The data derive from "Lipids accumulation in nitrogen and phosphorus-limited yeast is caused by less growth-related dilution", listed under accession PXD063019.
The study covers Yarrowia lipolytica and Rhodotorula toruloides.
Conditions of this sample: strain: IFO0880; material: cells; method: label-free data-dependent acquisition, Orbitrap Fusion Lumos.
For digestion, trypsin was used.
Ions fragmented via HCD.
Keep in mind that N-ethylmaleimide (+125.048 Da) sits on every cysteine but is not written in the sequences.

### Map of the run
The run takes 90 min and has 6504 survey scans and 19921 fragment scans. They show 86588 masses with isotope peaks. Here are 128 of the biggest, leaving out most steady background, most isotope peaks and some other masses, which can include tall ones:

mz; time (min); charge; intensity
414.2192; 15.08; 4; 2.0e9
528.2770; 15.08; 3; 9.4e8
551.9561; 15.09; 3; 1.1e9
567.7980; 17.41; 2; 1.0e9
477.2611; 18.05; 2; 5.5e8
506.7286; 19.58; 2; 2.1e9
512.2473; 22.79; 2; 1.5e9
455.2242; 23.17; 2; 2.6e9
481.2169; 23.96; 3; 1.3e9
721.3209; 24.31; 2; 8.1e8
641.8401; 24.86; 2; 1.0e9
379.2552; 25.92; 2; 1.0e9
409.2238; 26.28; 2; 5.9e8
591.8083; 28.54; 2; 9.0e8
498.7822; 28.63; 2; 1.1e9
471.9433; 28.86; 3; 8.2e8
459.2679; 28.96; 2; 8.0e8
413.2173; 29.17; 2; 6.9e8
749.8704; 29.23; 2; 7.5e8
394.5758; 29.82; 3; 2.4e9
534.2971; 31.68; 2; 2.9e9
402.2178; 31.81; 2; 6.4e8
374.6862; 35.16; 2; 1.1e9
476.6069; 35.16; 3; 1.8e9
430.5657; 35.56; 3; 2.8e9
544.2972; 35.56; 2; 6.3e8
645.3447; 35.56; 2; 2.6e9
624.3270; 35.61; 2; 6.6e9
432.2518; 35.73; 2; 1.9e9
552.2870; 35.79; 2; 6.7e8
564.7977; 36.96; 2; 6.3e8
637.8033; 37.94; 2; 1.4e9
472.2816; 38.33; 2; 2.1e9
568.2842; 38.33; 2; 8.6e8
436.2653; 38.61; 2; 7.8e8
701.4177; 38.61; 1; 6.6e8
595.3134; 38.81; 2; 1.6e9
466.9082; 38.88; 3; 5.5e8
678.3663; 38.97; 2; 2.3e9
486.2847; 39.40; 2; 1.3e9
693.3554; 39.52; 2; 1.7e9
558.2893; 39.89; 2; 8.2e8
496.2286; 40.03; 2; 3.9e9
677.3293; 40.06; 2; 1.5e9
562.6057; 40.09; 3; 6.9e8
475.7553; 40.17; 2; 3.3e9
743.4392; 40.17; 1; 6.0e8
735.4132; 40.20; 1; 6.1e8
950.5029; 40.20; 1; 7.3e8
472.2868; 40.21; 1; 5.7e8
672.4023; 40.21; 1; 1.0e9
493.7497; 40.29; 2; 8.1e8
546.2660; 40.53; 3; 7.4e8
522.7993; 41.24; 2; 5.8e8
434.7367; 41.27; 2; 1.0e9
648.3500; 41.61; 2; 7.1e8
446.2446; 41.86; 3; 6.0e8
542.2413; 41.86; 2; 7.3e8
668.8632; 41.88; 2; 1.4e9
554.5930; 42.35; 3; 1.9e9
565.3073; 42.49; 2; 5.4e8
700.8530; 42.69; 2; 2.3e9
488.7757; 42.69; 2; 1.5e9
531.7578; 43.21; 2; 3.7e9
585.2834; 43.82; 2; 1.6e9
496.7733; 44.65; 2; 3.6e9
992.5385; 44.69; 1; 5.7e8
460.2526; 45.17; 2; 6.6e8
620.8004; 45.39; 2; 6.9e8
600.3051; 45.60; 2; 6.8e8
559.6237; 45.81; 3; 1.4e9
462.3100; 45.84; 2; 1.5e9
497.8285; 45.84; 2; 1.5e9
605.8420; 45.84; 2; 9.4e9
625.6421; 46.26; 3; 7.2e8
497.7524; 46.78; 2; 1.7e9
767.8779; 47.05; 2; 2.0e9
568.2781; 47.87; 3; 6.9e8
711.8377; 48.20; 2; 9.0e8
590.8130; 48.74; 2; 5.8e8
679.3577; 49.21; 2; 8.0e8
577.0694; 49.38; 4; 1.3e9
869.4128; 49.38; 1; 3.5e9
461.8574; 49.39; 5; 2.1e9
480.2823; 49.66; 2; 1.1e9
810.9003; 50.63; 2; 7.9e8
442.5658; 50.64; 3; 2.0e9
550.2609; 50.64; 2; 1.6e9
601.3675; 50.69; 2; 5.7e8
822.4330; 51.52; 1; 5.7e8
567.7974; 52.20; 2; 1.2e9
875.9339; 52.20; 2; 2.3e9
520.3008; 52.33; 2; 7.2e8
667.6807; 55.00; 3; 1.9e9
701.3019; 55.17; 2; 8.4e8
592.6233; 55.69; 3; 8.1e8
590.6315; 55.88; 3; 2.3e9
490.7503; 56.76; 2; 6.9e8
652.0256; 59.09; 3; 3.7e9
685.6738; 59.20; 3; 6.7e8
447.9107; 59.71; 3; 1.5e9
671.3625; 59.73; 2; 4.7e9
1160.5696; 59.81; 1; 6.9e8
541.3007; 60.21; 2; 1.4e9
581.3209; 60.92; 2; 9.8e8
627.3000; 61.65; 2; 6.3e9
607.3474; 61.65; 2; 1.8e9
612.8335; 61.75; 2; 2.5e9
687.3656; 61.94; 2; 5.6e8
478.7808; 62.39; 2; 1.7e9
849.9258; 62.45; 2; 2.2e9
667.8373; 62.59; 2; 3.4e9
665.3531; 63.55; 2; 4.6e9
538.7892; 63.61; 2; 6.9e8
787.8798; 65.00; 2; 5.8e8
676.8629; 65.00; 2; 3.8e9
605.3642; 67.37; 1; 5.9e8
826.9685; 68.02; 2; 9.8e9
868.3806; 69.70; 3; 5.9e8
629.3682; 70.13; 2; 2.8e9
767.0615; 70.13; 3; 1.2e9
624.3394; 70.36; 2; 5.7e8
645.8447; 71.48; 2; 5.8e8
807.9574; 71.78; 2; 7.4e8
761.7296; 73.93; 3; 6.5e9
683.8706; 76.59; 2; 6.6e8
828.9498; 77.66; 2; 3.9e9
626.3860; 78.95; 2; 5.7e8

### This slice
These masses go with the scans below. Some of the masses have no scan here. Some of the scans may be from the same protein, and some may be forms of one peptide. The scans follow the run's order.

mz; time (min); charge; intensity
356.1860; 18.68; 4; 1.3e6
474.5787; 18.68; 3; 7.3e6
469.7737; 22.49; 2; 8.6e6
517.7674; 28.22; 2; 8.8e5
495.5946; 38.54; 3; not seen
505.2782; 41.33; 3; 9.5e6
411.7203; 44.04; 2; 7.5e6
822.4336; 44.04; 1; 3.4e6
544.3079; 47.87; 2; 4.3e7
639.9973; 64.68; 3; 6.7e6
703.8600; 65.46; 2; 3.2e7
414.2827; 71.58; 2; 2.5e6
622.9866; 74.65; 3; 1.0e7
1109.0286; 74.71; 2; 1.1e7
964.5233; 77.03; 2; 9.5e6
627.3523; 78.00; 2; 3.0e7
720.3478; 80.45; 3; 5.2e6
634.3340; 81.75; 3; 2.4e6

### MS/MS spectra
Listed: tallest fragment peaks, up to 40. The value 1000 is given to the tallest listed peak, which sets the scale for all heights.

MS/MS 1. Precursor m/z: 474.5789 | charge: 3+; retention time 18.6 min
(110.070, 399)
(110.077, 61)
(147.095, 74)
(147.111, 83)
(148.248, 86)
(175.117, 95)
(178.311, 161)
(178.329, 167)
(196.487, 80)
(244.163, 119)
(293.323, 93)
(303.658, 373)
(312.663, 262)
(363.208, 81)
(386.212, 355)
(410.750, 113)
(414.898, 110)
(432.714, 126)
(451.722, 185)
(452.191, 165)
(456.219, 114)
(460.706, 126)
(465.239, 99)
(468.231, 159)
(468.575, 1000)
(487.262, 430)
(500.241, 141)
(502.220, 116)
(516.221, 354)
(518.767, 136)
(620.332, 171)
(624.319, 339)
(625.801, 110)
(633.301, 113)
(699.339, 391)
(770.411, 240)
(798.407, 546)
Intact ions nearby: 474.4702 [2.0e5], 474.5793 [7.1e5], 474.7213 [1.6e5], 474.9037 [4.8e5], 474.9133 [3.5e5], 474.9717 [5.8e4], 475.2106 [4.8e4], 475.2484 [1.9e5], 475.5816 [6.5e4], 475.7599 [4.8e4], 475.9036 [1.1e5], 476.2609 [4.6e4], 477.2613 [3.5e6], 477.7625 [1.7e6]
Fragment assignments:
y1	175.117
y3	386.212
y4	487.262
y5	624.319
y5^2	312.663
b4	500.241
b7	699.339
b8	798.407
b9^2	468.231
b10^2	518.767
y5-H2O^2	303.658
a8	770.411
prec-H2O^3	468.575
imm(H)	110.070
Sequence: IRDDAAGVHTPNR
Confidence: 0.99
Not ruled out: nothing close

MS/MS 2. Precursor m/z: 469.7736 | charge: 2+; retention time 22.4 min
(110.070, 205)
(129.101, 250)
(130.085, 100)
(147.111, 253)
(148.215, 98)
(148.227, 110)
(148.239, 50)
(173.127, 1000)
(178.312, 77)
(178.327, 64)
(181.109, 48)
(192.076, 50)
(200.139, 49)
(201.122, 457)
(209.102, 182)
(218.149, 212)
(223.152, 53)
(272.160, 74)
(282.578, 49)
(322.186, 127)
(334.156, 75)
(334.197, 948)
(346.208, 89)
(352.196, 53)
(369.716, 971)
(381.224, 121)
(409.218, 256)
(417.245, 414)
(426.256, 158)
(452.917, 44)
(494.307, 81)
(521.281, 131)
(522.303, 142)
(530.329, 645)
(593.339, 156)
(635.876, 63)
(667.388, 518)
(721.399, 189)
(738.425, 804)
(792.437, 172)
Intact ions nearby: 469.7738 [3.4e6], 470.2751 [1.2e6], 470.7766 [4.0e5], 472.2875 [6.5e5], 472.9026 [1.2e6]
Fragment assignments:
y1	147.111
y2	218.149
y3	346.208
y4	417.245
y5	530.329
y6	667.388
y6^2	334.197
y7	738.425
y7^2	369.716
y8^2	426.256
b2	201.122
b3	272.160
b4	409.218
b5	522.303
b6	593.339
b7	721.399
b8	792.437
y1-H2O	129.101
y1-NH3	130.085
y2-H2O	200.139
b7-H2O^2	352.196
a2	173.127
a4	381.224
a5	494.307
int AH-CO	181.109
int AH	209.102
int LAH	322.186
imm(H)	110.070
Sequence: SLAHLAQAK
Confidence: 0.99
Not ruled out: nothing close

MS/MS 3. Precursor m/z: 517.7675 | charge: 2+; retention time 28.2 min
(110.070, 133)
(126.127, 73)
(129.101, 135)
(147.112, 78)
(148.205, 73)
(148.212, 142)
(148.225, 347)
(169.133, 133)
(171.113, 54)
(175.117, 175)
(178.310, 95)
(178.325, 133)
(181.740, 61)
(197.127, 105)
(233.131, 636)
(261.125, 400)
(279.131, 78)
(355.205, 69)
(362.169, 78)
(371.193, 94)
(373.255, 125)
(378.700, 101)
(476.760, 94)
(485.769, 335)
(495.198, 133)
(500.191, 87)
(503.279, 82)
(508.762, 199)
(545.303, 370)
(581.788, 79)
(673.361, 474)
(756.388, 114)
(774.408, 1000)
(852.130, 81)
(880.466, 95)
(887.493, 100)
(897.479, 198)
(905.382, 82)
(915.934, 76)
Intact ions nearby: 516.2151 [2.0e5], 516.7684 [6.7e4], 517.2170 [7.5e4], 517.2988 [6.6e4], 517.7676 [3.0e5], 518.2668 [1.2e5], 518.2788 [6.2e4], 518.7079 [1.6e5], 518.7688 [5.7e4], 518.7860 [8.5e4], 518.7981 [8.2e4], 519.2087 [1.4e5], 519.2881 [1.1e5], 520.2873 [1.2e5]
Fragment assignments:
y1	175.117
y3	373.255
y5	545.303
y6	673.361
y7	774.408
y8	887.493
b2	261.125
y7-H2O^2	378.700
b2-CH4SO	197.127
a2	233.131
prec-CH4SO^2	485.769
prec-H2O^2	508.762
int GDVV	371.193
Sequence: M(+15.99)LTQGDVVR
Confidence: 0.99
Not ruled out: nothing close

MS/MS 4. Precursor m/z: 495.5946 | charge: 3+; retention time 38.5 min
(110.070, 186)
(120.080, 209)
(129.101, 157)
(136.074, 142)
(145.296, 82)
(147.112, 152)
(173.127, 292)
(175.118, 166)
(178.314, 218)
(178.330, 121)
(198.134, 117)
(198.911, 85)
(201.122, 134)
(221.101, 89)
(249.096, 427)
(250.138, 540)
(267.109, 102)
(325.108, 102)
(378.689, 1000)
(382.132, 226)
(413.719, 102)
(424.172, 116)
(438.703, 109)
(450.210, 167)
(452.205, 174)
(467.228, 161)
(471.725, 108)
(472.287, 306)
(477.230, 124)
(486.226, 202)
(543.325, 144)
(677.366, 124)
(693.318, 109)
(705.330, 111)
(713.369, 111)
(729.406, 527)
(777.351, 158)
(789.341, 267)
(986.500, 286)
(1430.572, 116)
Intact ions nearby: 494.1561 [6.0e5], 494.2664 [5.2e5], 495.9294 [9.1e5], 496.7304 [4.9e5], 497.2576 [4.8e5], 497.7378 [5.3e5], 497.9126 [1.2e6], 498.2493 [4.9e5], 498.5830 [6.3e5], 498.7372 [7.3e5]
Fragment assignments:
y1	175.118
y4	472.287
y5	543.325
y6	729.406
y9	986.500
b4^2	250.138
b7^2	378.689
b8^2	471.725
y7-H2O^2	413.719
Sequence: RRADAADWAPLSR
Confidence: 0.90
Not ruled out: nothing close

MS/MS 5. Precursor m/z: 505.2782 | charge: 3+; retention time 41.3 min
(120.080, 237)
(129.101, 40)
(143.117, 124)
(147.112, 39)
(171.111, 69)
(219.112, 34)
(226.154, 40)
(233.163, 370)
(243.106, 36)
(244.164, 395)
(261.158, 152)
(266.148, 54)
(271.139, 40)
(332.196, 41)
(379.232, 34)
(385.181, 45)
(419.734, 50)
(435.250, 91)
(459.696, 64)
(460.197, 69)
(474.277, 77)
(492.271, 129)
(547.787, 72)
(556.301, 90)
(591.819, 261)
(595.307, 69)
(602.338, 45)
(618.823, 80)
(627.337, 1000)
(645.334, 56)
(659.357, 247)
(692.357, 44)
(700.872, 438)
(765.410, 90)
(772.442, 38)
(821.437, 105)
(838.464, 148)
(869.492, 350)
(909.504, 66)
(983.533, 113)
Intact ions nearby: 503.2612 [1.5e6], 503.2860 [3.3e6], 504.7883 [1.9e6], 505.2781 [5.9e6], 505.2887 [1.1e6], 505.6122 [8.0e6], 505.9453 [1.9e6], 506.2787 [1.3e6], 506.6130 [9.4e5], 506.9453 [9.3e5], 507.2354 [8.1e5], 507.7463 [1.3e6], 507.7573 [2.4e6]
Fragment assignments:
y1	147.112
y5	474.277
y6	602.338
y7	659.357
y8	772.442
y9	869.492
y9^2	435.250
y10	983.533
y10^2	492.271
y11^2	556.301
y12^2	591.819
y13^2	627.337
y14^2	700.872
b2	261.158
b3	332.196
b6	645.334
y1-H2O	129.101
y11-NH3^2	547.787
y13-NH3^2	618.823
y14-NH3^2	692.357
a2	233.163
int LG-CO	143.117
int LG	171.111
int FA	219.112
int QN	243.106
int AAQ	271.139
int AAQN	385.181
imm(F)	120.080
Sequence: IFAAQNPLGQGGGRK
Confidence: 0.99
Not ruled out: nothing close

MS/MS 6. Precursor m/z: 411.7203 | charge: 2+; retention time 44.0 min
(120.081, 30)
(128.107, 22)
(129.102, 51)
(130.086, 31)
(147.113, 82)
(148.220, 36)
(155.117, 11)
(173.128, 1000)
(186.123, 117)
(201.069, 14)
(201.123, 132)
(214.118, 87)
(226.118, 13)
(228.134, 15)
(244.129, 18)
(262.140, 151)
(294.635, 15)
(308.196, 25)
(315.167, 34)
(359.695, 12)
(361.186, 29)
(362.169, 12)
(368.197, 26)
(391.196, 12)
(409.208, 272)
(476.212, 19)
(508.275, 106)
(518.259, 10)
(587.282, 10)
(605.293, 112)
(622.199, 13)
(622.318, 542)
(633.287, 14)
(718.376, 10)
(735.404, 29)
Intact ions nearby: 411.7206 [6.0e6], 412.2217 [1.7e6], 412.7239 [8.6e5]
Fragment assignments:
y1	147.113
y2	262.140
y3	409.208
y4	508.275
y5	622.318
y6	735.404
b2	201.123
b3	315.167
y1-H2O	129.102
y1-NH3	130.086
y2-H2O	244.129
y3-H2O	391.196
y5-NH3	605.293
y6-NH3	718.376
y6-NH3^2	359.695
a2	173.128
int NV-CO	186.123
int NV	214.118
int LN	228.134
int NVF	361.186
int VFD	362.169
int NVFD	476.212
imm(F)	120.081
Sequence: SLNVFDK
Confidence: 0.98
Not ruled out: nothing close

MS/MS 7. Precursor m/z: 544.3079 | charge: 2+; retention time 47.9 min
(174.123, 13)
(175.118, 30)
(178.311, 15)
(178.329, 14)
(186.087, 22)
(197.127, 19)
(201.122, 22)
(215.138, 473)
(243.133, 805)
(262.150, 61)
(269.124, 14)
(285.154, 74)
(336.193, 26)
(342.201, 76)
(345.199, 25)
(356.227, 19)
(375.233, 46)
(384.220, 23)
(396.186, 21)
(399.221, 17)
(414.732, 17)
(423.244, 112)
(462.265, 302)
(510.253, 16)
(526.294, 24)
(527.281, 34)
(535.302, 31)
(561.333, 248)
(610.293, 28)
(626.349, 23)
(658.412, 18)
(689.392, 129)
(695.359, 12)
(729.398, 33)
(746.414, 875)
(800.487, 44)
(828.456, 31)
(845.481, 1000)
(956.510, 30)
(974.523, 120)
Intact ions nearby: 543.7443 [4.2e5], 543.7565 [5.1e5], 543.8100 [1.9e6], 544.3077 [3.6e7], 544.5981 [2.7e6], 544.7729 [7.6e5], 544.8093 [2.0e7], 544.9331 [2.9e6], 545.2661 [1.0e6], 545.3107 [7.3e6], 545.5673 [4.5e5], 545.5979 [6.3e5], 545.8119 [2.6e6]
Fragment assignments:
y1	175.118
y2	262.150
y3	375.233
y4	462.265
y5	561.333
y6	689.392
y6^2	345.199
y7	746.414
y8	845.481
y8^2	423.244
y9	974.523
b2	243.133
b3	342.201
b4	399.221
b5	527.281
b6	626.349
y6-H2O^2	336.193
y8-NH3	828.456
y8-NH3^2	414.732
y9-H2O	956.510
b5-NH3	510.253
a2	215.138
prec-H2O^2	535.302
int GQ	186.087
int SI	201.122
int VGQ	285.154
int VGQV	384.220
Sequence: LEVGQVSISR
Confidence: 0.99
Not ruled out: nothing close

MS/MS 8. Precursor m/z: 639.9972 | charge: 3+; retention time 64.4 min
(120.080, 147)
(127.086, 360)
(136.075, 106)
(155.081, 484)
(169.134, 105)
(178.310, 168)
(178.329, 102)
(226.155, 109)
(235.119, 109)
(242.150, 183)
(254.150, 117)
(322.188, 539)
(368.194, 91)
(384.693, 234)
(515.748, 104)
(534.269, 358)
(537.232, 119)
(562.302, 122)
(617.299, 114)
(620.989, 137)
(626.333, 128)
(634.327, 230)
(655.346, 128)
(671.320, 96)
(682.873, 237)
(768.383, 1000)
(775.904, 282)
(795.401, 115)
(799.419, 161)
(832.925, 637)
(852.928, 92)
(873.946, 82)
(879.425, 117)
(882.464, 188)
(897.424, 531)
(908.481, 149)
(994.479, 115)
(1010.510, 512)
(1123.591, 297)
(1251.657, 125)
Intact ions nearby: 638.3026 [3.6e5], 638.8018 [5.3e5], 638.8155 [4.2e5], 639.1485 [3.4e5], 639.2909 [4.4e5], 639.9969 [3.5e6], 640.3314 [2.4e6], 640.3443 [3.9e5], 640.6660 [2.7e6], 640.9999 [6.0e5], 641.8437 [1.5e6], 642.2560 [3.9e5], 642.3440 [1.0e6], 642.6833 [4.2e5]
Fragment assignments:
y2	322.188
y4	534.269
y5	671.320
y6	768.383
y6^2	384.693
y7	897.424
y8	1010.510
y9	1123.591
y9^2	562.302
y10	1251.657
y10^2	626.333
y11^2	682.873
y13^2	775.904
y14^2	832.925
y15^2	882.464
y16^3	620.989
b2	155.081
b3	254.150
b4	368.194
b8	795.401
b9	908.481
y7-H2O	879.425
y15-NH3^2	873.946
b6-NH3	537.232
a2	127.086
a3	226.155
prec-NH3^3	634.327
int PH	235.119
int IQ	242.150
imm(F)	120.080
Sequence: GPVNGEIQIIEPHPDFR
Confidence: 0.99
Not ruled out: nothing close

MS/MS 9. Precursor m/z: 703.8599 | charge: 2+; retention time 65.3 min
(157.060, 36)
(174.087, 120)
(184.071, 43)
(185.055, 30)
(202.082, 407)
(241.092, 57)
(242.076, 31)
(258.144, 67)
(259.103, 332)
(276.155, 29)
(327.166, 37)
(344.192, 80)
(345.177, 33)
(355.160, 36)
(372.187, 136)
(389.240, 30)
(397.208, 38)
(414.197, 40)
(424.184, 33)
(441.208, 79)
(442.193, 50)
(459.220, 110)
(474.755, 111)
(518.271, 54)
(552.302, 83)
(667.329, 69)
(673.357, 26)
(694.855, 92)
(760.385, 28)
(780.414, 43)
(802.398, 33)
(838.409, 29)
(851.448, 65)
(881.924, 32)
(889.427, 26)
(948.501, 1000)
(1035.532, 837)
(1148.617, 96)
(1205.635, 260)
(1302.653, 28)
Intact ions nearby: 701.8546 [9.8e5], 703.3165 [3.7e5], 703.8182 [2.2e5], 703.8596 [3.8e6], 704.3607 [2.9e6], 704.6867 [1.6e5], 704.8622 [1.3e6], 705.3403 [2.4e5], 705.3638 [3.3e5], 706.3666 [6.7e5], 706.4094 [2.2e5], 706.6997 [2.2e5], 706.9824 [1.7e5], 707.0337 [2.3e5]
Fragment assignments:
y2	276.155
y3	389.240
y4	552.302
y5	667.329
y6	780.414
y7	851.448
y8	948.501
y8^2	474.755
y9	1035.532
y9^2	518.271
y10	1148.617
y11	1205.635
b2	202.082
b3	259.103
b4	372.187
b5	459.220
y2-H2O	258.144
b2-H2O	184.071
b2-NH3	185.055
b3-H2O	241.092
b3-NH3	242.076
b4-NH3	355.160
b5-H2O	441.208
b5-NH3	442.193
a2	174.087
a4	344.192
prec-H2O^2	694.855
int SGLS	345.177
int PALD	397.208
int PALDYL	673.357
Sequence: NSGLSPALDYLEK
Confidence: 0.99
Not ruled out: nothing close

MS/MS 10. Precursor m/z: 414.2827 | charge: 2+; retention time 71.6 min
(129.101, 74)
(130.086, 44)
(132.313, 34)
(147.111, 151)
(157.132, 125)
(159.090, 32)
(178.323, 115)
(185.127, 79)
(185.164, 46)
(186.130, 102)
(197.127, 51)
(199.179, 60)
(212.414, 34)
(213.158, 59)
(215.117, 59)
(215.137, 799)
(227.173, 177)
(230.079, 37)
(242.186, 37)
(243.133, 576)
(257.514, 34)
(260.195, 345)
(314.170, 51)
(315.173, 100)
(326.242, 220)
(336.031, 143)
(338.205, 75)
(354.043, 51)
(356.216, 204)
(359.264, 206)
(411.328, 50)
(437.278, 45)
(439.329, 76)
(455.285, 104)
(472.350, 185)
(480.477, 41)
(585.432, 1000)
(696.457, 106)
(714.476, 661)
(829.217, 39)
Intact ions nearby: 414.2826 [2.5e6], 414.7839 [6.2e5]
Fragment assignments:
y1	147.111
y2	260.195
y3	359.264
y4	472.350
y5	585.432
y6	714.476
b2	243.133
b3	356.216
y1-H2O	129.101
y1-NH3	130.086
y2-H2O	242.186
y6-H2O	696.457
b3-H2O	338.205
a2	215.137
int LV-CO	185.164
int LL-CO	199.179
int LV	213.158
int LL	227.173
int LLV	326.242
int LLVL	439.329
int ELLV	455.285
Sequence: LELLVLK
Confidence: 0.98
Not ruled out: nothing close

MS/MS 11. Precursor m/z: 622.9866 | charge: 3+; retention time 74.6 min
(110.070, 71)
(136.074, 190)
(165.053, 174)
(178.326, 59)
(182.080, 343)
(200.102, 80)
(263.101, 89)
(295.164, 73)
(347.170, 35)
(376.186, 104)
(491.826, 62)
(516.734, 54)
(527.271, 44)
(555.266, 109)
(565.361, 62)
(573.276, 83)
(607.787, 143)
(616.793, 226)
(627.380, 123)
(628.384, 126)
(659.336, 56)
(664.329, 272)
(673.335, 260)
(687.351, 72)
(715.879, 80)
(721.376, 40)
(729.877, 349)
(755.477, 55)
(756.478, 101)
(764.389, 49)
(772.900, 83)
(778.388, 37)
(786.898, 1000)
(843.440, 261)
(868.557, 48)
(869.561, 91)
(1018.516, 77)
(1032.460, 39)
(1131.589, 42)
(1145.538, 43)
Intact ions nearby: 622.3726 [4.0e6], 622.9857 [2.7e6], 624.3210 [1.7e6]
Fragment assignments: -
Sequence: none found

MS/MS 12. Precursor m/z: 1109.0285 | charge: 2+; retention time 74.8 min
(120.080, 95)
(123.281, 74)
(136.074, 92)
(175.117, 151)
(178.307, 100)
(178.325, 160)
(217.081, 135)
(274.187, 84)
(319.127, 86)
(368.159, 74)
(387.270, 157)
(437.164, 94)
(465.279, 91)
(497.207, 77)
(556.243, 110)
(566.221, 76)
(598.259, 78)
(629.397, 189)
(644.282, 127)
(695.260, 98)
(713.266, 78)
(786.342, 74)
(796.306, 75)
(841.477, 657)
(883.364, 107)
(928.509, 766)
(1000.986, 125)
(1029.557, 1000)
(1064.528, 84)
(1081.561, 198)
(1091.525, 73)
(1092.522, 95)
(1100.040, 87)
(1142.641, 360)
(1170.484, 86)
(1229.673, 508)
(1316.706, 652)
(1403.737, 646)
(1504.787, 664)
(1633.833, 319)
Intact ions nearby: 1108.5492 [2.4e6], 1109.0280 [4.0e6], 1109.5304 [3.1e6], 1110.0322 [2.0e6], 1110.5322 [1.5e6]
Fragment assignments:
y1	175.117
y2	274.187
y3	387.270
y5	629.397
y7	841.477
y8	928.509
y9	1029.557
y10	1142.641
y11	1229.673
y12	1316.706
y13	1403.737
y14	1504.787
y15	1633.833
y18^2	1000.986
b2	217.081
b4	437.164
b5-H2O	566.221
b6-H2O	695.260
b7-H2O	796.306
b11-H2O	1170.484
int YGF	368.159
imm(F)	120.080
imm(Y)	136.074
Sequence: SEYGFETSSSLTSPDEILVR
Confidence: 0.99
Not ruled out: nothing close

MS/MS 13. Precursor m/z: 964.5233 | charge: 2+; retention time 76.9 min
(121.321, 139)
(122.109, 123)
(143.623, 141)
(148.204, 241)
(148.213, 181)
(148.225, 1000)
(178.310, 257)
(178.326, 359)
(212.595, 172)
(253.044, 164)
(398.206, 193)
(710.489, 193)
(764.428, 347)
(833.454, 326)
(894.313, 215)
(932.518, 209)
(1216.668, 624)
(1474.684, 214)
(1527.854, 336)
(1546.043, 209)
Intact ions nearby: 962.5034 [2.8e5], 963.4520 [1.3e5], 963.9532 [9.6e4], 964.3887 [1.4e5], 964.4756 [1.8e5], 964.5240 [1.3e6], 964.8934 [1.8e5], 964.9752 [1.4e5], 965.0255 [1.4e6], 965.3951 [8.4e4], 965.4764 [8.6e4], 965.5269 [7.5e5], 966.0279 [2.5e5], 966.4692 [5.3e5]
Fragment assignments:
y8	833.454
y9	932.518
y12	1216.668
y15	1527.854
y15^2	764.428
Sequence: LGETPTLGNLVTQSASLAR
Confidence: 0.60
Not ruled out: nothing close

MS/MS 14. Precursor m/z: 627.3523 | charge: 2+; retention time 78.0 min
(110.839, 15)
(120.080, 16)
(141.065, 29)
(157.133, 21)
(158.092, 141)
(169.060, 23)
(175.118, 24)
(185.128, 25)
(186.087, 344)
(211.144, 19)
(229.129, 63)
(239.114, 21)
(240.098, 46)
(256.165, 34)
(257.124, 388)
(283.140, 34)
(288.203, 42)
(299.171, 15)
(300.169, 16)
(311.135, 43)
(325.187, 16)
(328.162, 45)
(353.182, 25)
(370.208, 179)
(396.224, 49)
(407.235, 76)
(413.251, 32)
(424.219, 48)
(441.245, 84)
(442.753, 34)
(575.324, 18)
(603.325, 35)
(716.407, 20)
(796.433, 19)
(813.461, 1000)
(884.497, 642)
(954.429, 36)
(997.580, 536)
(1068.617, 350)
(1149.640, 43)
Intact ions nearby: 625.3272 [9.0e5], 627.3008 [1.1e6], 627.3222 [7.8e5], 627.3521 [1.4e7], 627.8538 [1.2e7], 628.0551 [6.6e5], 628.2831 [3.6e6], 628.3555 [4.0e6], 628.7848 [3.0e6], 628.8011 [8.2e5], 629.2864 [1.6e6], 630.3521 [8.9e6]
Fragment assignments:
y1	175.118
y2	288.203
y4	603.325
y5	716.407
y6	813.461
y6^2	407.235
y7	884.497
y7^2	442.753
y8	997.580
y9	1068.617
b2	186.087
b3	257.124
b4	370.208
b5	441.245
y6-NH3	796.433
b2-NH3	169.060
b3-H2O	239.114
b3-NH3	240.098
b4-NH3	353.182
b5-NH3	424.219
a2	158.092
a3	229.129
a5	413.251
int AL-CO	157.133
int AL	185.128
int PL	211.144
int AAL	256.165
int LW	300.169
Sequence: NAALAPLWELR
Confidence: 0.99
Not ruled out: nothing close

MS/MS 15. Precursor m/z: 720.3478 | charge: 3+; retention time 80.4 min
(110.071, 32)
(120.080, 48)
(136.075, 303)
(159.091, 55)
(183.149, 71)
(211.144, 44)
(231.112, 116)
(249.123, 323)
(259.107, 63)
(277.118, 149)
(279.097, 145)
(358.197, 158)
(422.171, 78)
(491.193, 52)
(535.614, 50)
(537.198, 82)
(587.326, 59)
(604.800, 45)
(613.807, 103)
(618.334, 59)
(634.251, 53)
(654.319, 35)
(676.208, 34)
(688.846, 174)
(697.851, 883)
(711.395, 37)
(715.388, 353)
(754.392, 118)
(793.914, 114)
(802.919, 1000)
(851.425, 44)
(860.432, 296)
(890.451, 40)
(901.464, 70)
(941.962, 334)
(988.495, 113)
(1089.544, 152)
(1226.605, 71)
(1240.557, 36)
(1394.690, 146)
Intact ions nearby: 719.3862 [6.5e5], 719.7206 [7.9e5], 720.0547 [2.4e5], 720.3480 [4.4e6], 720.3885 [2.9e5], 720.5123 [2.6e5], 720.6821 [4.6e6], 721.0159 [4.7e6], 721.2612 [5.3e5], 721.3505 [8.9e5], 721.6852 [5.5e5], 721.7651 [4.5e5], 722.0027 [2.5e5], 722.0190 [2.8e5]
Fragment assignments:
y5	618.334
y6	715.388
y6^2	358.197
y7	901.464
y8	988.495
y9	1089.544
y10	1226.605
y10^2	613.807
y12	1394.690
y12^2	697.851
y13^2	754.392
y14^2	802.919
y15^2	860.432
y16^2	941.962
b2	277.118
y10-H2O^2	604.800
y12-H2O^2	688.846
y14-H2O^2	793.914
y15-H2O^2	851.425
b2-H2O	259.107
b3-H2O	422.171
b4-H2O	537.198
b5-H2O	634.251
b11-H2O	1240.557
a2	249.123
int PL-CO	183.149
int PL	211.144
int YD	279.097
imm(H)	110.071
imm(F)	120.080
imm(Y)	136.075
imm(W)	159.091
Sequence: EFYDPLPAHTSWPGVTWR
Confidence: 0.99
Not ruled out: nothing close

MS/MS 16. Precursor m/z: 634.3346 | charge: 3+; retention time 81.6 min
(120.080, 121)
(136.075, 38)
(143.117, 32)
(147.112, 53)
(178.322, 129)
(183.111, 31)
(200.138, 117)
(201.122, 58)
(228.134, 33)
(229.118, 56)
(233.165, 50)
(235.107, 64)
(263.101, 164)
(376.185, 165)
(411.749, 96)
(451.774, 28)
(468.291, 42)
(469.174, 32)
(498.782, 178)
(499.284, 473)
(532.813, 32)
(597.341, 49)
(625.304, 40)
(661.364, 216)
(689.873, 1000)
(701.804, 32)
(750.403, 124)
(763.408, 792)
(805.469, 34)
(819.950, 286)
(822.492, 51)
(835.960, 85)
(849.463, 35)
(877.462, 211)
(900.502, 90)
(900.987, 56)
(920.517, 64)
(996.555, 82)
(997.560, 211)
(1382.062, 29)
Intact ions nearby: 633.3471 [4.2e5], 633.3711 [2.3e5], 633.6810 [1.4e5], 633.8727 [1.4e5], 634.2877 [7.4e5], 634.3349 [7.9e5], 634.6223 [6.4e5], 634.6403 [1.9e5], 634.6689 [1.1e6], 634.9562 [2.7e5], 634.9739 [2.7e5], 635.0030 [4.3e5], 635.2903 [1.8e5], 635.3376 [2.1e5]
Fragment assignments:
y7	822.492
y7^2	411.749
y8^2	468.291
y9^2	532.813
y12^2	661.364
y13^2	689.873
y14^2	763.408
y15^2	819.950
y16^2	877.462
b2	263.101
b3	376.185
y7-NH3	805.469
a2	235.107
int SL-H2O	183.111
int SL	201.122
int DL	229.118
imm(F)	120.080
Sequence: FDLFGGAEELPPSLRPR
Confidence: 0.99
Not ruled out: nothing close

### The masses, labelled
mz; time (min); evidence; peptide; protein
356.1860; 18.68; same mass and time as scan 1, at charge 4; IRDDAAGVHTPNR; Uncharacterized protein (A0A2T0A5C8)
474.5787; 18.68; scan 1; IRDDAAGVHTPNR; Uncharacterized protein (A0A2T0A5C8)
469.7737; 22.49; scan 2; SLAHLAQAK; Midasin (A0A0K3CGH4)
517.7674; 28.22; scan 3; M(+15.99)LTQGDVVR; Uncharacterized protein (A0A2T0A5C8)
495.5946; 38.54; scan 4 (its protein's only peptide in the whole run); RRADAADWAPLSR; RHTO0S23e00562g1_1 (A0A061BPZ3) (rests on one peptide)
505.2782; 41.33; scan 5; IFAAQNPLGQGGGRK; Midasin (A0A0K3CGH4)
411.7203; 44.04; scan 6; SLNVFDK; Midasin (A0A0K3CGH4)
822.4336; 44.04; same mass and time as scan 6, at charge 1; SLNVFDK; Midasin (A0A0K3CGH4)
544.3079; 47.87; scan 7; LEVGQVSISR; Midasin (A0A0K3CGH4)
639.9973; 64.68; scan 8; GPVNGEIQIIEPHPDFR; Midasin (A0A0K3CGH4)
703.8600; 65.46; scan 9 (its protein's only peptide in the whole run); NSGLSPALDYLEK; BY PROTMAP: gi|472582786|gb|EMS20457.1| DNA-binding protein [Rhodosporidium toruloides NP11] gi|647402043|emb|CDR48350.1| RHTO0S17e01750g1_1 [Rhodosporidium toruloides] (A0A0K3CN33) (rests on one peptide)
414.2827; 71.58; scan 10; LELLVLK; sphingolipid 4-desaturase (A0A0K3CIU7)
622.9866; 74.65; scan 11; not assigned; -
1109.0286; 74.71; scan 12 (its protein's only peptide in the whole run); SEYGFETSSSLTSPDEILVR; Conserved oligomeric Golgi complex subunit 3 (A0A0K3CRJ6) (rests on one peptide)
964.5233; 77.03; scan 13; LGETPTLGNLVTQSASLAR (uncertain); Midasin (A0A0K3CGH4), if the peptide is right
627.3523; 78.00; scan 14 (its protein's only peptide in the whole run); NAALAPLWELR; Capsule protein, glycosyltransferase family 69 protein (A0A511KAS6) (rests on one peptide)
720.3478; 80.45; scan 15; EFYDPLPAHTSWPGVTWR; sphingolipid 4-desaturase (A0A0K3CIU7)
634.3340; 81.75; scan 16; FDLFGGAEELPPSLRPR; sphingolipid 4-desaturase (A0A0K3CIU7)

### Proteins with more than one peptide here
- Scans 1 and 3: 2 peptides of Uncharacterized protein (AAT19DRAFT_15970, A0A2T0A5C8). These scans cover residues 1-9 and 197-209 of its 265 residues.
- Scans 2, 5, 6, 7 and 8: 5 peptides of Midasin (FGENESH: predicted gene_6.433, A0A0K3CGH4). These scans cover residues 2146-2160, 2539-2555, 2755-2761, 5153-5162 and 5206-5214 of its 5355 residues. Scan 13 may belong here too.
- Scans 10, 15 and 16: 3 peptides of sphingolipid 4-desaturase (FGENESH: predicted gene_10.287, A0A0K3CIU7). These scans cover residues 11-27, 227-233 and 362-379 of its 421 residues.